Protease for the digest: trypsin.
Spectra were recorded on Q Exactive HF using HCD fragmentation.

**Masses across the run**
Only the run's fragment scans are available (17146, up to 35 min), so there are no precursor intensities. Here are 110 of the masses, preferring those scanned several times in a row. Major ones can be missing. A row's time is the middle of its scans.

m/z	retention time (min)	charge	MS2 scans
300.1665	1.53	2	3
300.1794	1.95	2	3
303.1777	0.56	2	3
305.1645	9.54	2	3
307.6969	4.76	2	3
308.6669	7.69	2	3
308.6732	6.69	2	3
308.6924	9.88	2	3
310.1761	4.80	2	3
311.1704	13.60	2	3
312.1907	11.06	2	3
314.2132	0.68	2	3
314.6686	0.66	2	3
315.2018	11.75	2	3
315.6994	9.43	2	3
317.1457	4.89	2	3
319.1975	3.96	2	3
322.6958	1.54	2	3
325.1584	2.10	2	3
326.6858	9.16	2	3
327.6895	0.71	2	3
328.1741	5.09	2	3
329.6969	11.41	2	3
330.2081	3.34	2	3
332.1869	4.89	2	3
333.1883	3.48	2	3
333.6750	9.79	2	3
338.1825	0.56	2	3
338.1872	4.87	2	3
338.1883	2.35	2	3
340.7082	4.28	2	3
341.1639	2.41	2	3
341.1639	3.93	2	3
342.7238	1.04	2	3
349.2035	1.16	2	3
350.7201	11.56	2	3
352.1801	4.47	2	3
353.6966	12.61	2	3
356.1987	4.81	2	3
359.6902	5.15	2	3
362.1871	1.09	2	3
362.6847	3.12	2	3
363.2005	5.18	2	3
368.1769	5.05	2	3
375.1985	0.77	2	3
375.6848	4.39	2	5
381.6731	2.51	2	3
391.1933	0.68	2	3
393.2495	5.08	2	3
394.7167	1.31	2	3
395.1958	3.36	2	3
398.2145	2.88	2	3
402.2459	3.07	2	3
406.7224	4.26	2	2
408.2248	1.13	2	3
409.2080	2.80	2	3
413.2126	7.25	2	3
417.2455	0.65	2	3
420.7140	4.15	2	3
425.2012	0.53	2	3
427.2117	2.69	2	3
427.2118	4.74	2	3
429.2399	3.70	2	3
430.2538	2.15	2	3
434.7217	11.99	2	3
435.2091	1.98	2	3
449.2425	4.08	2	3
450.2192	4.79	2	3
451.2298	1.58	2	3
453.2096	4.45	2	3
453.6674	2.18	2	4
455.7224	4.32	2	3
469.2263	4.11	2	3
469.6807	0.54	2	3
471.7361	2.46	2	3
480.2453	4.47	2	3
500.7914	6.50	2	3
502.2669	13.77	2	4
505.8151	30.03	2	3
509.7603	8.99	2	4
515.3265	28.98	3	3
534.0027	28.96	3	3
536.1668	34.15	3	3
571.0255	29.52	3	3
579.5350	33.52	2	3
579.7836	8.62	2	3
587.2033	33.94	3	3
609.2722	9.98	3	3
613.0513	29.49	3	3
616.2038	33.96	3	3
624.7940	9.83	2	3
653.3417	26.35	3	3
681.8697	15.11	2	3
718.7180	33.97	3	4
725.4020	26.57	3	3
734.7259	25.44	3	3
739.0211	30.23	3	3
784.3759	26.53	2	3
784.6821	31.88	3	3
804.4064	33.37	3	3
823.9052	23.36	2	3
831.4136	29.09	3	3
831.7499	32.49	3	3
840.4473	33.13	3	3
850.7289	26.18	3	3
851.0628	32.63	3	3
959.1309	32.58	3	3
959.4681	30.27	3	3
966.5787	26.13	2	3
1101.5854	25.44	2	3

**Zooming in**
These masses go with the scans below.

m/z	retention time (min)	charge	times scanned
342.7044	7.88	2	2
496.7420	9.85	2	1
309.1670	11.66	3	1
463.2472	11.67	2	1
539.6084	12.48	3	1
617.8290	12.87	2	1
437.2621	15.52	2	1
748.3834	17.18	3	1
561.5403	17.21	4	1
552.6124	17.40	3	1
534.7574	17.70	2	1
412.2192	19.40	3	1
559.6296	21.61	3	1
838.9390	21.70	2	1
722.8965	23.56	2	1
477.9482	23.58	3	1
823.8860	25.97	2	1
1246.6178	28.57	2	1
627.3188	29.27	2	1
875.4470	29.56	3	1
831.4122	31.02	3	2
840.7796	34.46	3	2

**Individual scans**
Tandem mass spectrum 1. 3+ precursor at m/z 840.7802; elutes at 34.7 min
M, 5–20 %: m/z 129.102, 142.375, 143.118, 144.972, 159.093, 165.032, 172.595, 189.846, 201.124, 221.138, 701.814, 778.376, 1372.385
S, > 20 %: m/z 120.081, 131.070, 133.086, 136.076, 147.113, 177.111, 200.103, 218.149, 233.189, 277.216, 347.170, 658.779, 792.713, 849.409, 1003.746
Identified fragments: -
Possible peptides: unknown

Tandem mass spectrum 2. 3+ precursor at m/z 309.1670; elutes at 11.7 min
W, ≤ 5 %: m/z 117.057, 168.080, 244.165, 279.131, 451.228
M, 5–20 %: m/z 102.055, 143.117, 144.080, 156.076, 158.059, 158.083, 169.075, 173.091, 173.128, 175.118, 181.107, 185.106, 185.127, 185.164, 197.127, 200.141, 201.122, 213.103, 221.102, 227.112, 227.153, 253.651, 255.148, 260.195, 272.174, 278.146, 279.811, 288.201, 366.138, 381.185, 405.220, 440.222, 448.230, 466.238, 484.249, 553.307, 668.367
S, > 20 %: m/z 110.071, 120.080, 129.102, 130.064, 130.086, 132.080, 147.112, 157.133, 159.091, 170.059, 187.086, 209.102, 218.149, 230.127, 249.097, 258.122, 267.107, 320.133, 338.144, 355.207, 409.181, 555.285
Identified fragments: 102.055 Imm-E, 110.071 Imm-H, 129.102 y1-H2O+, 130.086 y1-NH3+, 147.112 y1+, 159.091 Imm-W, 201.122 y2-NH3+, 218.149 y2+, 230.127 a2+, 258.122 b2+, 278.146 y5++, 320.133 int AEH-H2O, 338.144 int AEH, 355.207 y3+, 381.185 b7-H2O++, 409.181 int AEHA, 451.228 int LAEH, 466.238 y4-H2O+, 484.249 y4+, 555.285 y5+, 668.367 y6+
Possible peptides:
1) AWLAEHAK (0.99)

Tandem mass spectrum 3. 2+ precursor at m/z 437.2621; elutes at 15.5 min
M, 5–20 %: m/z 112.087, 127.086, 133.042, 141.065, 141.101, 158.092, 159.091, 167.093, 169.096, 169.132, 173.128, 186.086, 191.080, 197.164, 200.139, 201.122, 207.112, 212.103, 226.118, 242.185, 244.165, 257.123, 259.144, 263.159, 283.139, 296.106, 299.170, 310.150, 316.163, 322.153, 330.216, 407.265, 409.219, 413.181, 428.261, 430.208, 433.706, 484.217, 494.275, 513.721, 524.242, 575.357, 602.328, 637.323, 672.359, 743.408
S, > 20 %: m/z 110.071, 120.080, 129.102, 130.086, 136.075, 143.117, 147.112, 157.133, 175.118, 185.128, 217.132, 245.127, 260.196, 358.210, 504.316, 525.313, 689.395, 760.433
Identified fragments: 120.080 Imm-F, 129.102 y1-H2O+, 130.086 y1-NH3+, 147.112 y1+, 157.133 a2+, 185.128 b2+, 242.185 y2-H2O+, 257.123 int ANA, 260.196 y2+, 283.139 int NAP, 299.170 b3+, 316.163 int APF, 358.210 int PFI, 407.265 y3+, 430.208 int NAPF, 504.316 y4+, 575.357 y5+, 689.395 y6+, 743.408 y7-NH3+, 760.433 y7+
Possible peptides:
1) LANAPFIK (0.65)
2) LANAPFLK (0.35)

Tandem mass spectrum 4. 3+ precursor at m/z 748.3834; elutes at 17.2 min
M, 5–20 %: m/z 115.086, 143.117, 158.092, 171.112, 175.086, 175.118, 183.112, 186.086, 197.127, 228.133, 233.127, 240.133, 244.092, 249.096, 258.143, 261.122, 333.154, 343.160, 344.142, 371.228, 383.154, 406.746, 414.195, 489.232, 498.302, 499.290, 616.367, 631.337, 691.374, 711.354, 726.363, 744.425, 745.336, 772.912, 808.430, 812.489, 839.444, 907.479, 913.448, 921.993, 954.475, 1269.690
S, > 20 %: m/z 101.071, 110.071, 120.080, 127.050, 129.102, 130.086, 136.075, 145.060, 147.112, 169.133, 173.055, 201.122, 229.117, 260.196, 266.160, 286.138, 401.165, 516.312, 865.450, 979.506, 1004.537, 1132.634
Identified fragments: 101.071 Imm-Q, 110.071 Imm-H, 120.080 Imm-F, 129.102 y1-H2O+, 130.086 y1-NH3+, 136.075 Imm-Y, 145.060 a2+, 147.112 y1+, 158.092 int NA-CO, 173.055 b2+, 186.086 int NA, 201.122 int DI-CO, 228.133 int LN, 229.117 int DI, 233.127 int PY-CO, 244.092 int DQ, 258.143 a3+, 260.196 y2+, 261.122 int PY, 266.160 int HK, 286.138 b3+, 333.154 int NAF, 343.160 int DLN, 344.142 int DID, 371.228 y3-NH3+, 383.154 b4-H2O+, 401.165 b4+, 414.195 int DLNA, 489.232 int PYLD, 498.302 y4-H2O+, 499.290 y4-NH3+, 516.312 y4+, 631.337 y5+, 744.425 y6+, 772.912 y12++, 808.430 y13++, 865.450 y14++, 907.479 y7+, 921.993 y15++, 979.506 y16++, 1004.537 y8+, 1132.634 y9+, 1269.690 y10+
Possible peptides:
1) GDIDLNAFQHKPYLDQQIK (0.99)

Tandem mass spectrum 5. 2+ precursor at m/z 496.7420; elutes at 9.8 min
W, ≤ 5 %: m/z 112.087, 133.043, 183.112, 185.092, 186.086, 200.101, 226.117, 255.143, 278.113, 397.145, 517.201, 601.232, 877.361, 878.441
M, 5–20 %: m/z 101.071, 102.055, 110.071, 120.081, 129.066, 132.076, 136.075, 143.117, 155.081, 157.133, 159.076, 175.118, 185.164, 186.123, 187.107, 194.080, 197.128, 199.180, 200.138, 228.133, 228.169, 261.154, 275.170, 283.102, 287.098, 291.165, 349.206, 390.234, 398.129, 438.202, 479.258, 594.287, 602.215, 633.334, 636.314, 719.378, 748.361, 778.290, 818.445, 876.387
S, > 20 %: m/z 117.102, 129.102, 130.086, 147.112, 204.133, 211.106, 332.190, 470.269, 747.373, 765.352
Identified fragments: 101.071 Imm-Q, 120.081 Imm-F, 129.102 y1-H2O+, 130.086 y1-NH3+, 147.112 y1+, 186.086 int GAG, 186.123 y2-H2O+, 187.107 y2-NH3+, 200.138 a2+, 204.133 y2+, 211.106 b2-NH3+, 228.133 b2+, 275.170 y3+, 287.098 int GND, 332.190 y4+, 438.202 y9-H2O++, 479.258 y5+, 594.287 y6+, 765.352 y8+, 876.387 y9-NH3+
Possible peptides:
1) VQGNDFGAGK (0.99)

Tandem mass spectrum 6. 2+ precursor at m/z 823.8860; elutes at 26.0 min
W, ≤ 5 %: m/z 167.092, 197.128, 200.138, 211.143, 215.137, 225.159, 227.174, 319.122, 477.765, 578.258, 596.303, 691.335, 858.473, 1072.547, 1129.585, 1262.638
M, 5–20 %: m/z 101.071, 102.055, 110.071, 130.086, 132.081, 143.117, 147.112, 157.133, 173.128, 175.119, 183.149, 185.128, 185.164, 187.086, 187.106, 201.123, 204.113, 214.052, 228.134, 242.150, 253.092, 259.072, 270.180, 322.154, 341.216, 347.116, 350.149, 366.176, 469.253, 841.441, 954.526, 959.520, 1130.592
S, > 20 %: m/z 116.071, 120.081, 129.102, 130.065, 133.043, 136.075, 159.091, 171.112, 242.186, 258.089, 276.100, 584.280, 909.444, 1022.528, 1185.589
Identified fragments: 110.071 Imm-H, 116.071 y1+, 120.081 Imm-F, 133.043 Imm-C(cam), 136.075 Imm-Y, 159.091 Imm-W, 183.149 int PL-CO, 211.143 int PL, 253.092 int HD, 258.089 y2-H2O+, 276.100 y2+, 319.122 int WC[Carbamidomethyl]-CO, 322.154 int YW-CO, 347.116 int WC[Carbamidomethyl], 350.149 int YW, 366.176 int LHD, 469.253 b4+, 578.258 int DIYW, 584.280 b5+, 909.444 b8+, 1022.528 b9+, 1185.589 b10+
Possible peptides:
1) AFLHDPLDIYWC[Carbamidomethyl]P (0.99)

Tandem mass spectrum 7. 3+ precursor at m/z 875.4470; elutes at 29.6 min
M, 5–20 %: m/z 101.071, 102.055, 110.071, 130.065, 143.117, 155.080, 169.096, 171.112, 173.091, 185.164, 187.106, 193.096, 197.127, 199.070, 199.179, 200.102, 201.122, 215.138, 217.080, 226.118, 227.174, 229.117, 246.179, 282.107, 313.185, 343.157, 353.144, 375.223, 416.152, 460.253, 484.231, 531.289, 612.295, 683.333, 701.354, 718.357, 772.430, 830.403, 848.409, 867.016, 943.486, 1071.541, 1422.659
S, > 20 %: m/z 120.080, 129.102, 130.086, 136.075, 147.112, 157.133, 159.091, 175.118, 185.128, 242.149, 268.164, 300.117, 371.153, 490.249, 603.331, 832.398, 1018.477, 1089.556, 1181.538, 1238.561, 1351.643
Identified fragments: 102.055 a1+, 120.080 Imm-F, 129.102 y1-H2O+, 130.086 y1-NH3+, 136.075 Imm-Y, 143.117 int LG-CO, 147.112 y1+, 155.080 int TA-H2O, 157.133 int AL-CO, 159.091 Imm-W, 171.112 int LG, 173.091 int TA, 185.128 int AL, 199.070 b2-H2O+, 200.102 int GAA, 201.122 int DL-CO, 217.080 b2+, 229.117 int DL, 242.149 int ALG, 246.179 y2+, 300.117 b3-H2O+, 313.185 int ALGA, 343.157 int NDL, 371.153 b4-H2O+, 375.223 y3+, 416.152 int WND, 490.249 y4+, 603.331 y5+, 612.295 b7-H2O+, 683.333 b8-H2O+, 718.357 y6+, 830.403 b9-H2O+, 832.398 y7+, 848.409 b9+, 943.486 b10-H2O+, 1018.477 y8+, 1071.541 b12-H2O+, 1089.556 b12+, 1181.538 y9+, 1238.561 y10+, 1351.643 y11+
Possible peptides:
1) ESTALGAAFLAGLAIGYWNDLDEVK (0.99)

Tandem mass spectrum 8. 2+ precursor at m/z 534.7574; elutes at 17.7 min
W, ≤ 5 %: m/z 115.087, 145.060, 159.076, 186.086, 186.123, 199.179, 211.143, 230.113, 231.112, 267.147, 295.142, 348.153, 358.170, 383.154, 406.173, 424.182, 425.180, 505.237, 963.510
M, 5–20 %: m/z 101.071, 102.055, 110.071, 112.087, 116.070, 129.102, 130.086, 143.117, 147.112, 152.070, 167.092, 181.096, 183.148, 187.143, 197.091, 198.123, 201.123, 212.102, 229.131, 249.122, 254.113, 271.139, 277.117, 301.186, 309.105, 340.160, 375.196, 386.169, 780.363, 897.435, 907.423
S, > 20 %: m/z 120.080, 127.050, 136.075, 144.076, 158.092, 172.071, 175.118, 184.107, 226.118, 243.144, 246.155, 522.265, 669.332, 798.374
Identified fragments: 102.055 Imm-E, 112.087 Imm-R-NH3, 120.080 Imm-F, 144.076 a1+, 158.092 y1-NH3+, 172.071 b1+, 175.118 y1+, 229.131 y2-NH3+, 243.144 a2+, 246.155 y2+, 249.122 int EF-CO, 254.113 b2-NH3+, 267.147 int FF-CO, 271.139 b2+, 277.117 int EF, 295.142 int FF, 348.153 int FEA, 358.170 y3-NH3+, 375.196 y3+, 383.154 b3-NH3+, 406.173 int EFF-H2O, 424.182 int EFF, 505.237 y4-NH3+, 522.265 y4+, 669.332 y5+, 780.363 y6-H2O+, 798.374 y6+, 897.435 y7+
Possible peptides:
1) [Carbamidomethyl]-NVEFFEAR (0.90)

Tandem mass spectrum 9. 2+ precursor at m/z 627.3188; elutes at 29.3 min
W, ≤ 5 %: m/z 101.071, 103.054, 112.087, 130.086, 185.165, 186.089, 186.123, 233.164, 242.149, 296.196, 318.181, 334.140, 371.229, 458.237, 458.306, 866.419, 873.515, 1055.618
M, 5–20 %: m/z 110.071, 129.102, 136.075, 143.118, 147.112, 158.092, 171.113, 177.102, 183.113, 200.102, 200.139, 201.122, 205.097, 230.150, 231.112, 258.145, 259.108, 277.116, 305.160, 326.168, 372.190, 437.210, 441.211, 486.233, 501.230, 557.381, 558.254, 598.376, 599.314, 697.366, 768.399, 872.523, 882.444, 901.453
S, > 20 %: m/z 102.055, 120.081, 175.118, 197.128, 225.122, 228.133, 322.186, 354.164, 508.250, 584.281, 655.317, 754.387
Identified fragments: 101.071 Imm-Q, 102.055 Imm-E, 112.087 Imm-R-NH3, 120.081 Imm-F, 158.092 y1-NH3+, 175.118 y1+, 231.112 a2+, 259.108 b2+, 318.181 int LFG, 334.140 int GFE, 372.190 b3+, 458.237 a4+, 486.233 b4+, 508.250 y4+, 599.314 b5+, 655.317 y5+, 768.399 y6+, 882.444 y7+
Possible peptides:
1) [Gln->pyro-Glu]-QFLNLFGFER (0.95)

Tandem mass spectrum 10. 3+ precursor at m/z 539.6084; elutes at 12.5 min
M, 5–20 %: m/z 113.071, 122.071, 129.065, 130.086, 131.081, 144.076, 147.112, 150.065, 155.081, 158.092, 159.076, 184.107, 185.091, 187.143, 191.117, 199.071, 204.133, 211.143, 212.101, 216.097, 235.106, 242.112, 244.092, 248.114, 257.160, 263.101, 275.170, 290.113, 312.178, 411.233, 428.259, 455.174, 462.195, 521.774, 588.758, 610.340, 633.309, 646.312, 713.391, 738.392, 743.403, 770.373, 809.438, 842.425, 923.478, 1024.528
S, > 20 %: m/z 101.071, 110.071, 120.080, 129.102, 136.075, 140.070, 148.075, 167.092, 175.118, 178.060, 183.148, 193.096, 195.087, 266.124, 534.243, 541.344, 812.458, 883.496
Identified fragments: 101.071 Imm-Q, 110.071 Imm-H, 136.075 Imm-Y, 158.092 y1-NH3+, 175.118 y1+, 193.096 a1+, 290.113 b2-H2O+, 312.178 y2+, 462.195 b4-H2O+, 610.340 y5+, 738.392 y6+, 809.438 y7+, 923.478 y8+, 1024.528 y9+
Possible peptides:
1) [Carbamidomethyl]-YSATITNAQGQIHR (0.70)
2) another sequence or form (0.30)

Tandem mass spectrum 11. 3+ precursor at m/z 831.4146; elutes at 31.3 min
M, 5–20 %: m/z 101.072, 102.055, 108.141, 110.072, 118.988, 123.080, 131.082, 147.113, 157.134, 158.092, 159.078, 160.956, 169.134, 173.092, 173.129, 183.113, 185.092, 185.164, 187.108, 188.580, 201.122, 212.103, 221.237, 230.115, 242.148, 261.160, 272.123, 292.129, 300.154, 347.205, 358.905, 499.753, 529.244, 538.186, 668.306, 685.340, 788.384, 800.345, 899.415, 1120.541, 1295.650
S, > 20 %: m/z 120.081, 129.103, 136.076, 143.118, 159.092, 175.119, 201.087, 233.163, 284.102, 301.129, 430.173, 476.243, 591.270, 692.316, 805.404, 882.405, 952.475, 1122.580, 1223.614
Identified fragments: 102.055 Imm-E, 120.081 Imm-F, 131.082 int TG-CO, 158.092 y1-NH3+, 159.078 int TG, 159.092 Imm-W, 173.092 int AT, 175.119 y1+, 201.087 int AE, 230.115 y4-NH3++, 233.163 int IF-CO, 261.160 int IF, 272.123 int GVD, 284.102 b2-NH3+, 300.154 int VAE, 301.129 b2+, 347.205 y3+, 430.173 b3+, 476.243 y4+, 529.244 b4+, 591.270 y5+, 668.306 b6-NH3+, 685.340 b6+, 692.316 y6+, 788.384 y7-NH3+, 800.345 b7+, 805.404 y7+, 882.405 b8-NH3+, 899.415 b8+, 952.475 y8+, 1122.580 y10+, 1223.614 y11+
Possible peptides:
1) WNEVGVDVVAEATGIFLTDETAR (0.99)

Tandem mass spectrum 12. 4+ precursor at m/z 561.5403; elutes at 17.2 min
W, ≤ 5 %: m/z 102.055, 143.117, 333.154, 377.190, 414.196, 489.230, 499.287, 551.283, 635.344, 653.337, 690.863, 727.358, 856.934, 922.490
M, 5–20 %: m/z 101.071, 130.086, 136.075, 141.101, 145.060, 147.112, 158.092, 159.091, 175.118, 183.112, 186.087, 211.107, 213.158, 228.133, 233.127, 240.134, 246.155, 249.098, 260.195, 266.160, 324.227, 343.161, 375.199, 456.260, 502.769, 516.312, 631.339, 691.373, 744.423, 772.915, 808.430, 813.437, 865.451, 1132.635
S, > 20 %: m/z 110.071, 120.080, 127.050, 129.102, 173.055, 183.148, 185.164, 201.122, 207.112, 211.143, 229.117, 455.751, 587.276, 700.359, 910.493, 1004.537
The same neutral mass as scan 4, in a different charge state and at about the same time. Shared peaks include that scan's y4+, y5+, y6+, y8+, y9+, y12++, y13++ and y14++.
Identified fragments: 101.071 Imm-Q, 110.071 Imm-H, 120.080 Imm-F, 129.102 y1-H2O+, 130.086 y1-NH3+, 136.075 Imm-Y, 145.060 a2+, 147.112 y1+, 173.055 b2+, 260.195 y2+, 333.154 int NAF, 343.161 int DLN, 414.196 int DLNA, 489.230 int PYLD, 499.287 y4-NH3+, 502.769 y8++, 516.312 y4+, 631.339 y5+, 635.344 y10++, 653.337 y16+++, 690.863 y11-NH3++, 744.423 y6+, 772.915 y12++, 808.430 y13++, 856.934 y14-NH3++, 865.451 y14++, 1004.537 y8+, 1132.635 y9+
Possible peptides:
1) GDIDLNAFQHKPYLDQQIK (0.99)

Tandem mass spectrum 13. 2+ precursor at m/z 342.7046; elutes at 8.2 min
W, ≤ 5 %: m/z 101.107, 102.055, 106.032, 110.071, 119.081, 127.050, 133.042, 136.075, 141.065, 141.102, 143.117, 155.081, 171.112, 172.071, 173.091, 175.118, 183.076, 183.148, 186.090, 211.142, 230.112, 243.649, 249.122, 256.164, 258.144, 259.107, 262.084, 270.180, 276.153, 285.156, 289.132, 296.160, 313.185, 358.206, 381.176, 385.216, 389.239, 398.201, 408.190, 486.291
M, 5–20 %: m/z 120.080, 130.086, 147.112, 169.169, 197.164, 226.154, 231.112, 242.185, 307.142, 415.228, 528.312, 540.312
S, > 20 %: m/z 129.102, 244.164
Identified fragments: 101.107 Imm-K, 129.102 a1+, 130.086 y1-NH3+, 143.117 int IG-CO, 147.112 y1+, 155.081 int GP, 171.112 int IG, 172.071 int GGG, 226.154 y2-H2O+, 242.185 a2+, 244.164 y2+, 270.180 b2+, 285.156 int IGGG, 358.206 y4+, 398.201 y5-NH3+, 415.228 y5+, 528.312 y6+
Possible peptides:
1) [Carbamidomethyl]-VIGGGPK (0.90)

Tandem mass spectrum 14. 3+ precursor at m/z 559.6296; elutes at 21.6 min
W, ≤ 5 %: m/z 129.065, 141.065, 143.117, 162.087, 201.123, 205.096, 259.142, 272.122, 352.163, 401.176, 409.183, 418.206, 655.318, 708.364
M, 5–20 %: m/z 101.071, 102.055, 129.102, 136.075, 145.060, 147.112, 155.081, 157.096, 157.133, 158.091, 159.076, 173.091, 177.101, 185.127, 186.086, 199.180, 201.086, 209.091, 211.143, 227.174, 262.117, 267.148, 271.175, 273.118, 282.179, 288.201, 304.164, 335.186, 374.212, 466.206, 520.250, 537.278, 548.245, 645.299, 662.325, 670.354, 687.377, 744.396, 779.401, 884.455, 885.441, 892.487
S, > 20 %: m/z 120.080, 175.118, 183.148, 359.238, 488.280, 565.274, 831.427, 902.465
Identified fragments: 101.071 Imm-Q, 102.055 Imm-E, 120.080 Imm-F, 129.102 a2+, 141.065 int AS-H2O, 145.060 int SG, 157.096 b2+, 157.133 int IA-CO, 158.091 y1-NH3+, 159.076 int AS, 173.091 int AE-CO, 175.118 y1+, 177.101 int GF-CO, 183.148 int PI-CO, 185.127 int IA, 186.086 int GQ, 201.086 int AE, 205.096 int GF, 211.143 int PI, 262.117 int FN, 271.175 y2-NH3+, 272.122 int AEA, 273.118 int SGQ, 282.179 int PIA, 288.201 y2+, 304.164 b3+, 335.186 y6-H2O++, 352.163 int GFF, 359.238 y3+, 409.183 int FFN, 466.206 int GFFN, 488.280 y4+, 537.278 a5+, 548.245 b5-NH3+, 565.274 b5+, 645.299 b6-NH3+, 662.325 b6+, 670.354 y6-NH3+, 687.377 y6+, 744.396 y7+, 831.427 y8+, 884.455 y9-H2O+, 885.441 y9-NH3+, 902.465 y9+
Possible peptides:
1) VGFFNPIASGQAEALR (0.99)

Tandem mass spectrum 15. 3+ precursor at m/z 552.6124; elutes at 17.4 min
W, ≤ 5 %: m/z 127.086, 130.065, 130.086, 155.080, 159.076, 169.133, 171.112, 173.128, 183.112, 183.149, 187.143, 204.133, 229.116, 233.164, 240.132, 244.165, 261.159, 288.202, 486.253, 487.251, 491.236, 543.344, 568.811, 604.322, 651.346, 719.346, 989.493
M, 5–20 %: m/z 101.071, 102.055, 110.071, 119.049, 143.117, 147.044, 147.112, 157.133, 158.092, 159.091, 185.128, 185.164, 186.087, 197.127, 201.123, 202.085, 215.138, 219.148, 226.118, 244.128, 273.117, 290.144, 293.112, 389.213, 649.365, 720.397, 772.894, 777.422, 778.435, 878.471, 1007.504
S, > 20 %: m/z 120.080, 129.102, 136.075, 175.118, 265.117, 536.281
Identified fragments: 102.055 Imm-E, 120.080 Imm-F, 136.075 Imm-Y, 157.133 int AL-CO, 158.092 y1-NH3+, 159.076 int TG, 175.118 y1+, 185.128 int AL, 201.123 int ID-CO, 229.116 int ID, 233.164 int LF-CO, 244.128 int DK, 261.159 int LF, 265.117 a2+, 273.117 y2-NH3+, 290.144 y2+, 293.112 b2+, 389.213 y3+, 486.253 int EIDK, 536.281 y4+, 649.365 y5+, 720.397 y6+, 777.422 y7+, 878.471 y8+, 989.493 y9-H2O+, 1007.504 y9+
Possible peptides:
1) YEIDKETGALFVDR (0.99)

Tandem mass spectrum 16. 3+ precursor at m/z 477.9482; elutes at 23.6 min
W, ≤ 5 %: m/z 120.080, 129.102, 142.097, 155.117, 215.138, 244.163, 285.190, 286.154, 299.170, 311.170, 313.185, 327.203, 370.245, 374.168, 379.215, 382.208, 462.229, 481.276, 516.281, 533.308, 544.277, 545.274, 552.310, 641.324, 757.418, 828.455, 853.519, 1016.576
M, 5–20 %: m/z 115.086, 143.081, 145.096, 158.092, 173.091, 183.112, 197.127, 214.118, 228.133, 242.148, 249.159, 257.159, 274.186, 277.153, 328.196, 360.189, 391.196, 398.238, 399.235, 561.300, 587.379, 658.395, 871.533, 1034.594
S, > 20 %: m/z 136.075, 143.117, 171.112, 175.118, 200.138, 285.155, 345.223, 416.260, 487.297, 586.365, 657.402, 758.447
Identified fragments: 115.086 int AA-CO, 136.075 Imm-Y, 143.081 int AA, 143.117 a2+, 145.096 int TA-CO, 158.092 y1-NH3+, 171.112 b2+, 173.091 int TA, 175.118 y1+, 197.127 int LT-H2O, 200.138 int NL-CO, 214.118 int VN, 215.138 int LT, 228.133 int NL, 242.148 int AVA, 249.159 int LY-CO, 257.159 a3+, 274.186 y2+, 277.153 int LY, 285.155 b3+, 313.185 int AVAA, 327.203 int VNL, 328.196 y3-NH3+, 345.223 y3+, 370.245 a4+, 391.196 int NLY, 398.238 b4+, 399.235 y4-NH3+, 416.260 y4+, 487.297 y5+, 533.308 a5+, 544.277 b5-NH3+, 561.300 b5+, 586.365 y6+, 657.402 y7+, 757.418 b7-H2O+, 758.447 y8+, 828.455 b8-H2O+, 853.519 y9-H2O+, 871.533 y9+, 1016.576 b10+, 1034.594 y10+
Possible peptides:
1) AVNLYLTAVAAAVR (0.99)

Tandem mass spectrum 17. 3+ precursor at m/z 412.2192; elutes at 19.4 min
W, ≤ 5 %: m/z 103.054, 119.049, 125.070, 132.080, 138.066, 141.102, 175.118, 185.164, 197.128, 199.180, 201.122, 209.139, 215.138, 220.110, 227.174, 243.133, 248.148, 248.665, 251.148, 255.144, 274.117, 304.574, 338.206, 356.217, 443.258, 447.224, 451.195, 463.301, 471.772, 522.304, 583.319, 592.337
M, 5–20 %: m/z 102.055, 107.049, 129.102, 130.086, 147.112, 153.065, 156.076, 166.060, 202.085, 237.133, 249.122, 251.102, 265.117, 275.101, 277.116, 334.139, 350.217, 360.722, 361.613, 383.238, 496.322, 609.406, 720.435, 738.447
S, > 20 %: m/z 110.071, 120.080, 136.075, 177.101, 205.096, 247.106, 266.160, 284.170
Identified fragments: 102.055 a1+, 110.071 Imm-H, 120.080 Imm-F, 129.102 y1-H2O+, 130.086 y1-NH3+, 136.075 Imm-Y, 147.112 y1+, 177.101 int GF-CO, 199.180 int LL-CO, 205.096 int GF, 209.139 int VH-CO, 215.138 int EL-CO, 227.174 int LL, 237.133 int VH, 243.133 int EL, 248.665 y4++, 249.122 int FE-CO, 265.117 a2+, 266.160 y2-H2O+, 275.101 b2-H2O+, 277.116 int FE, 284.170 y2+, 334.139 int GFE, 338.206 int ELL-H2O, 350.217 int LVH, 356.217 int ELL, 360.722 y6-H2O++, 383.238 y3+, 443.258 y7++, 447.224 int GFEL, 463.301 int LLVH, 471.772 y8++, 496.322 y4+, 609.406 y5+, 720.435 y6-H2O+, 738.447 y6+
Possible peptides:
1) EYGFELLVHK (0.99)

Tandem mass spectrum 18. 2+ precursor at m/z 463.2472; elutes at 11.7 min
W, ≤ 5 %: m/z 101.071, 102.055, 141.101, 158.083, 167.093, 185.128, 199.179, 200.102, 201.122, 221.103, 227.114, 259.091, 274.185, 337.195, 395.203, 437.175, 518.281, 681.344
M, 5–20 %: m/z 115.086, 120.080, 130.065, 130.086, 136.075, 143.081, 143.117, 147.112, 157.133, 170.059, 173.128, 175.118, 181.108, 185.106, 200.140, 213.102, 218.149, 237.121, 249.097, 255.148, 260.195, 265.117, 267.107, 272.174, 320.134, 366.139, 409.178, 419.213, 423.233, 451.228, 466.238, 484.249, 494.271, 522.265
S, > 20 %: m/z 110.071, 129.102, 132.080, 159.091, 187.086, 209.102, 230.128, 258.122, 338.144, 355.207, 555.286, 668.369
The same neutral mass as scan 2, in a different charge state and at about the same time. Shared peaks include scan 2's b2+, y1+, y2+, y3+, y4+, y5+ and y6+.
Identified fragments: 102.055 Imm-E, 110.071 Imm-H, 129.102 y1-H2O+, 130.086 y1-NH3+, 147.112 y1+, 157.133 int LA-CO, 159.091 Imm-W, 181.108 int HA-CO, 185.128 int LA, 200.140 y2-H2O+, 201.122 y2-NH3+, 209.102 int HA, 218.149 y2+, 230.128 a2+, 249.097 int EH-H2O, 258.122 b2+, 267.107 int EH, 320.134 int AEH-H2O, 337.195 y3-H2O+, 338.144 int AEH, 355.207 y3+, 409.178 int AEHA, 419.213 y7-NH3++, 451.228 int LAEH, 466.238 y4-H2O+, 484.249 y4+, 555.286 y5+, 668.369 y6+
Possible peptides:
1) AWLAEHAK (0.99)

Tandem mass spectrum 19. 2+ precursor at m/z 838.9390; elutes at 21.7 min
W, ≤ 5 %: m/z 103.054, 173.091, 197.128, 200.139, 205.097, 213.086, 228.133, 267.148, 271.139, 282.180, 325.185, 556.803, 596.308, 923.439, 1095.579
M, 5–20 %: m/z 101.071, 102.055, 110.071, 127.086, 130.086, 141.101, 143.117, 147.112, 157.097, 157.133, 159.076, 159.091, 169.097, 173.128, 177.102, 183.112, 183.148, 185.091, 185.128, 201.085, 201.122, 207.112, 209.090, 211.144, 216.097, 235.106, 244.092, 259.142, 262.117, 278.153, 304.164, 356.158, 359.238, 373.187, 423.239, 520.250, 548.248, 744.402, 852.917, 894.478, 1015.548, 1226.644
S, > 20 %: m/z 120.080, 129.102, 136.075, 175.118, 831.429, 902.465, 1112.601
Same neutral mass as scan 14, at another charge and at about the same time. Shared peaks include that scan's b2+, b3+, y1+, y3+, y7+, y8+ and y9+.
Identified fragments: 101.071 Imm-Q, 102.055 Imm-E, 120.080 Imm-F, 129.102 a2+, 157.097 b2+, 157.133 int IA-CO, 159.076 int AS, 173.091 int AE-CO, 175.118 y1+, 177.102 int GF-CO, 183.148 int PI-CO, 185.128 int IA, 201.085 int AE, 205.097 int GF, 211.144 int PI, 216.097 int ASG, 262.117 int FN, 282.180 int PIA, 304.164 b3+, 325.185 int NPI, 359.238 y3+, 548.248 b5-NH3+, 556.803 y11++, 744.402 y7+, 831.429 y8+, 902.465 y9+, 1015.548 y10+, 1095.579 y11-NH3+, 1112.601 y11+, 1226.644 y12+
Possible peptides:
1) VGFFNPIASGQAEALR (0.99)

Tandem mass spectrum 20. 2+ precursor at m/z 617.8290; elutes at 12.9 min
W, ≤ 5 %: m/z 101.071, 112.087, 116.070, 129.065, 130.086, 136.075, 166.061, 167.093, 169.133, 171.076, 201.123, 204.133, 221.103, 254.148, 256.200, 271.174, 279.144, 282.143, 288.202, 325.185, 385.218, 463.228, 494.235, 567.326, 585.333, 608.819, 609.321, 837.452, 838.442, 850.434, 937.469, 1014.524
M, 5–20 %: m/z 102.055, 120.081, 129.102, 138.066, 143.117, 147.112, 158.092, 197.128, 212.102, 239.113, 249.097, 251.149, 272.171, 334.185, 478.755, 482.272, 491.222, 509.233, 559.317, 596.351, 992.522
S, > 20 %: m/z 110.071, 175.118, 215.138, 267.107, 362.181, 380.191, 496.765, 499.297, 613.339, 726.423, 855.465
Identified fragments: 102.055 a1+, 110.071 Imm-H, 112.087 Imm-R-NH3, 158.092 y1-NH3+, 175.118 y1+, 212.102 int NP, 215.138 a2+, 239.113 int HE-CO, 249.097 int HE-H2O, 251.149 int IH, 267.107 int HE, 271.174 y2-NH3+, 288.202 y2+, 325.185 int INP, 362.181 b3-H2O+, 380.191 b3+, 385.218 y3-NH3+, 482.272 y4-NH3+, 491.222 b4-H2O+, 494.235 int HEIN, 496.765 y8++, 499.297 y4+, 509.233 b4+, 608.819 prec-H2O++, 609.321 prec-NH3++, 613.339 y5+, 726.423 y6+, 837.452 y7-H2O+, 838.442 y7-NH3+, 855.465 y7+, 992.522 y8+
Possible peptides:
1) EIHEINPNLR (0.99)

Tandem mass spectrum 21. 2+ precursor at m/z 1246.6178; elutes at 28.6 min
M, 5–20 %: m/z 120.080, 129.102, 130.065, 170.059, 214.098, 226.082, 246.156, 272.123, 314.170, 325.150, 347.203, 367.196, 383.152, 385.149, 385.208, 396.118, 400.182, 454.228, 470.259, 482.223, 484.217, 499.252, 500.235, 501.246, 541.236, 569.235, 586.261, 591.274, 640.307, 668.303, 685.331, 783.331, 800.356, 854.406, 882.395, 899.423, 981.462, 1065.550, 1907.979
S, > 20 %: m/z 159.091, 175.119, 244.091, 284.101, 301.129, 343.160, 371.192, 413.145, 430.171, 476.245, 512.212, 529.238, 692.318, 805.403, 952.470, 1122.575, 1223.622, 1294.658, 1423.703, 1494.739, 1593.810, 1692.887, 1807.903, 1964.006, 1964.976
The same neutral mass as scan 11, in a different charge state, but 3 min earlier. The peaks in common include that scan's y3+, y4+, y5+, y6+, y7+, y8+, y10+ and y11+.
Identified fragments: 120.080 Imm-F, 159.091 Imm-W, 175.119 y1+, 226.082 int NE-H2O, 244.091 int NE, 246.156 y2+, 272.123 int GVD, 284.101 b2-NH3+, 301.129 b2+, 314.170 int VDV, 325.150 int NEV-H2O, 343.160 int NEV, 347.203 y3+, 371.192 int VGVD, 385.208 int EVGV, 400.182 int NEVG, 413.145 b3-NH3+, 430.171 b3+, 476.245 y4+, 501.246 a4+, 512.212 b4-NH3+, 529.238 b4+, 569.235 b5-NH3+, 586.261 b5+, 591.274 y5+, 668.303 b6-NH3+, 685.331 b6+, 692.318 y6+, 783.331 b7-NH3+, 800.356 b7+, 805.403 y7+, 882.395 b8-NH3+, 899.423 b8+, 952.470 y8+, 981.462 b9-NH3+, 1065.550 y9+, 1122.575 y10+, 1223.622 y11+, 1294.658 y12+, 1423.703 y13+, 1494.739 y14+, 1593.810 y15+, 1692.887 y16+, 1807.903 y17+, 1964.006 y19+
Possible peptides:
1) WNEVGVDVVAEATGIFLTDETAR (0.99)

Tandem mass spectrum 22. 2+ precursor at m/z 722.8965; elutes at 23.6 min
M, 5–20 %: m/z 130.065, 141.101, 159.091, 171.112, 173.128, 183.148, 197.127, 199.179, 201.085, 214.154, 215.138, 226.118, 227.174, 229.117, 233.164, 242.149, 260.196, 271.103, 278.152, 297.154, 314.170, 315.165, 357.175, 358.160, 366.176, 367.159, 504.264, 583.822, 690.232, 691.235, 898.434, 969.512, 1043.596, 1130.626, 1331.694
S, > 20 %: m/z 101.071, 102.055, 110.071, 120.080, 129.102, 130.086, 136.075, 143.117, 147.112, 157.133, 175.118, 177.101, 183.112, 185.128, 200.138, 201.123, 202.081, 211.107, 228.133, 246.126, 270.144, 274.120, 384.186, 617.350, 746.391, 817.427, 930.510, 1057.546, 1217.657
Identified fragments: 102.055 Imm-E, 129.102 y1-H2O+, 130.086 y1-NH3+, 147.112 y1+, 200.138 a2+, 211.107 b2-NH3+, 228.133 b2+, 260.196 y2+, 297.154 b3-H2O+, 314.170 int LAE, 315.165 b3+, 358.160 int ELD, 384.186 b4-H2O+, 504.264 y4+, 617.350 y5+, 746.391 y6+, 817.427 y7+, 930.510 y8+, 1043.596 y9+, 1130.626 y10+, 1217.657 y11+, 1331.694 y12+
Possible peptides:
1) INSSILAELDELK (0.99)

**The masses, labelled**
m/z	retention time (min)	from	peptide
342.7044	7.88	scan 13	[Carbamidomethyl]-VIGGGPK
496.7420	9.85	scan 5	VQGNDFGAGK
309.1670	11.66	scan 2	AWLAEHAK
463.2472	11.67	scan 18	AWLAEHAK
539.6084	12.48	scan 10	[Carbamidomethyl]-YSATITNAQGQIHR (uncertain)
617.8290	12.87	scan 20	EIHEINPNLR
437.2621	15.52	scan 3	LANAPFIK (I or L uncertain)
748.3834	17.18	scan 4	GDIDLNAFQHKPYLDQQIK
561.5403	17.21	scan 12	GDIDLNAFQHKPYLDQQIK
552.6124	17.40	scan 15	YEIDKETGALFVDR
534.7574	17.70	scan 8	[Carbamidomethyl]-NVEFFEAR
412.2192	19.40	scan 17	EYGFELLVHK
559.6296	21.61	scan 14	VGFFNPIASGQAEALR
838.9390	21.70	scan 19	VGFFNPIASGQAEALR
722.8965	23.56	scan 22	INSSILAELDELK
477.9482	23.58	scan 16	AVNLYLTAVAAAVR
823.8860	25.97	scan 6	AFLHDPLDIYWC[Carbamidomethyl]P
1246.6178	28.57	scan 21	WNEVGVDVVAEATGIFLTDETAR
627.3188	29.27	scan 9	[Gln->pyro-Glu]-QFLNLFGFER
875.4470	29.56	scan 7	ESTALGAAFLAGLAIGYWNDLDEVK
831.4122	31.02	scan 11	WNEVGVDVVAEATGIFLTDETAR
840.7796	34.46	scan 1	not assigned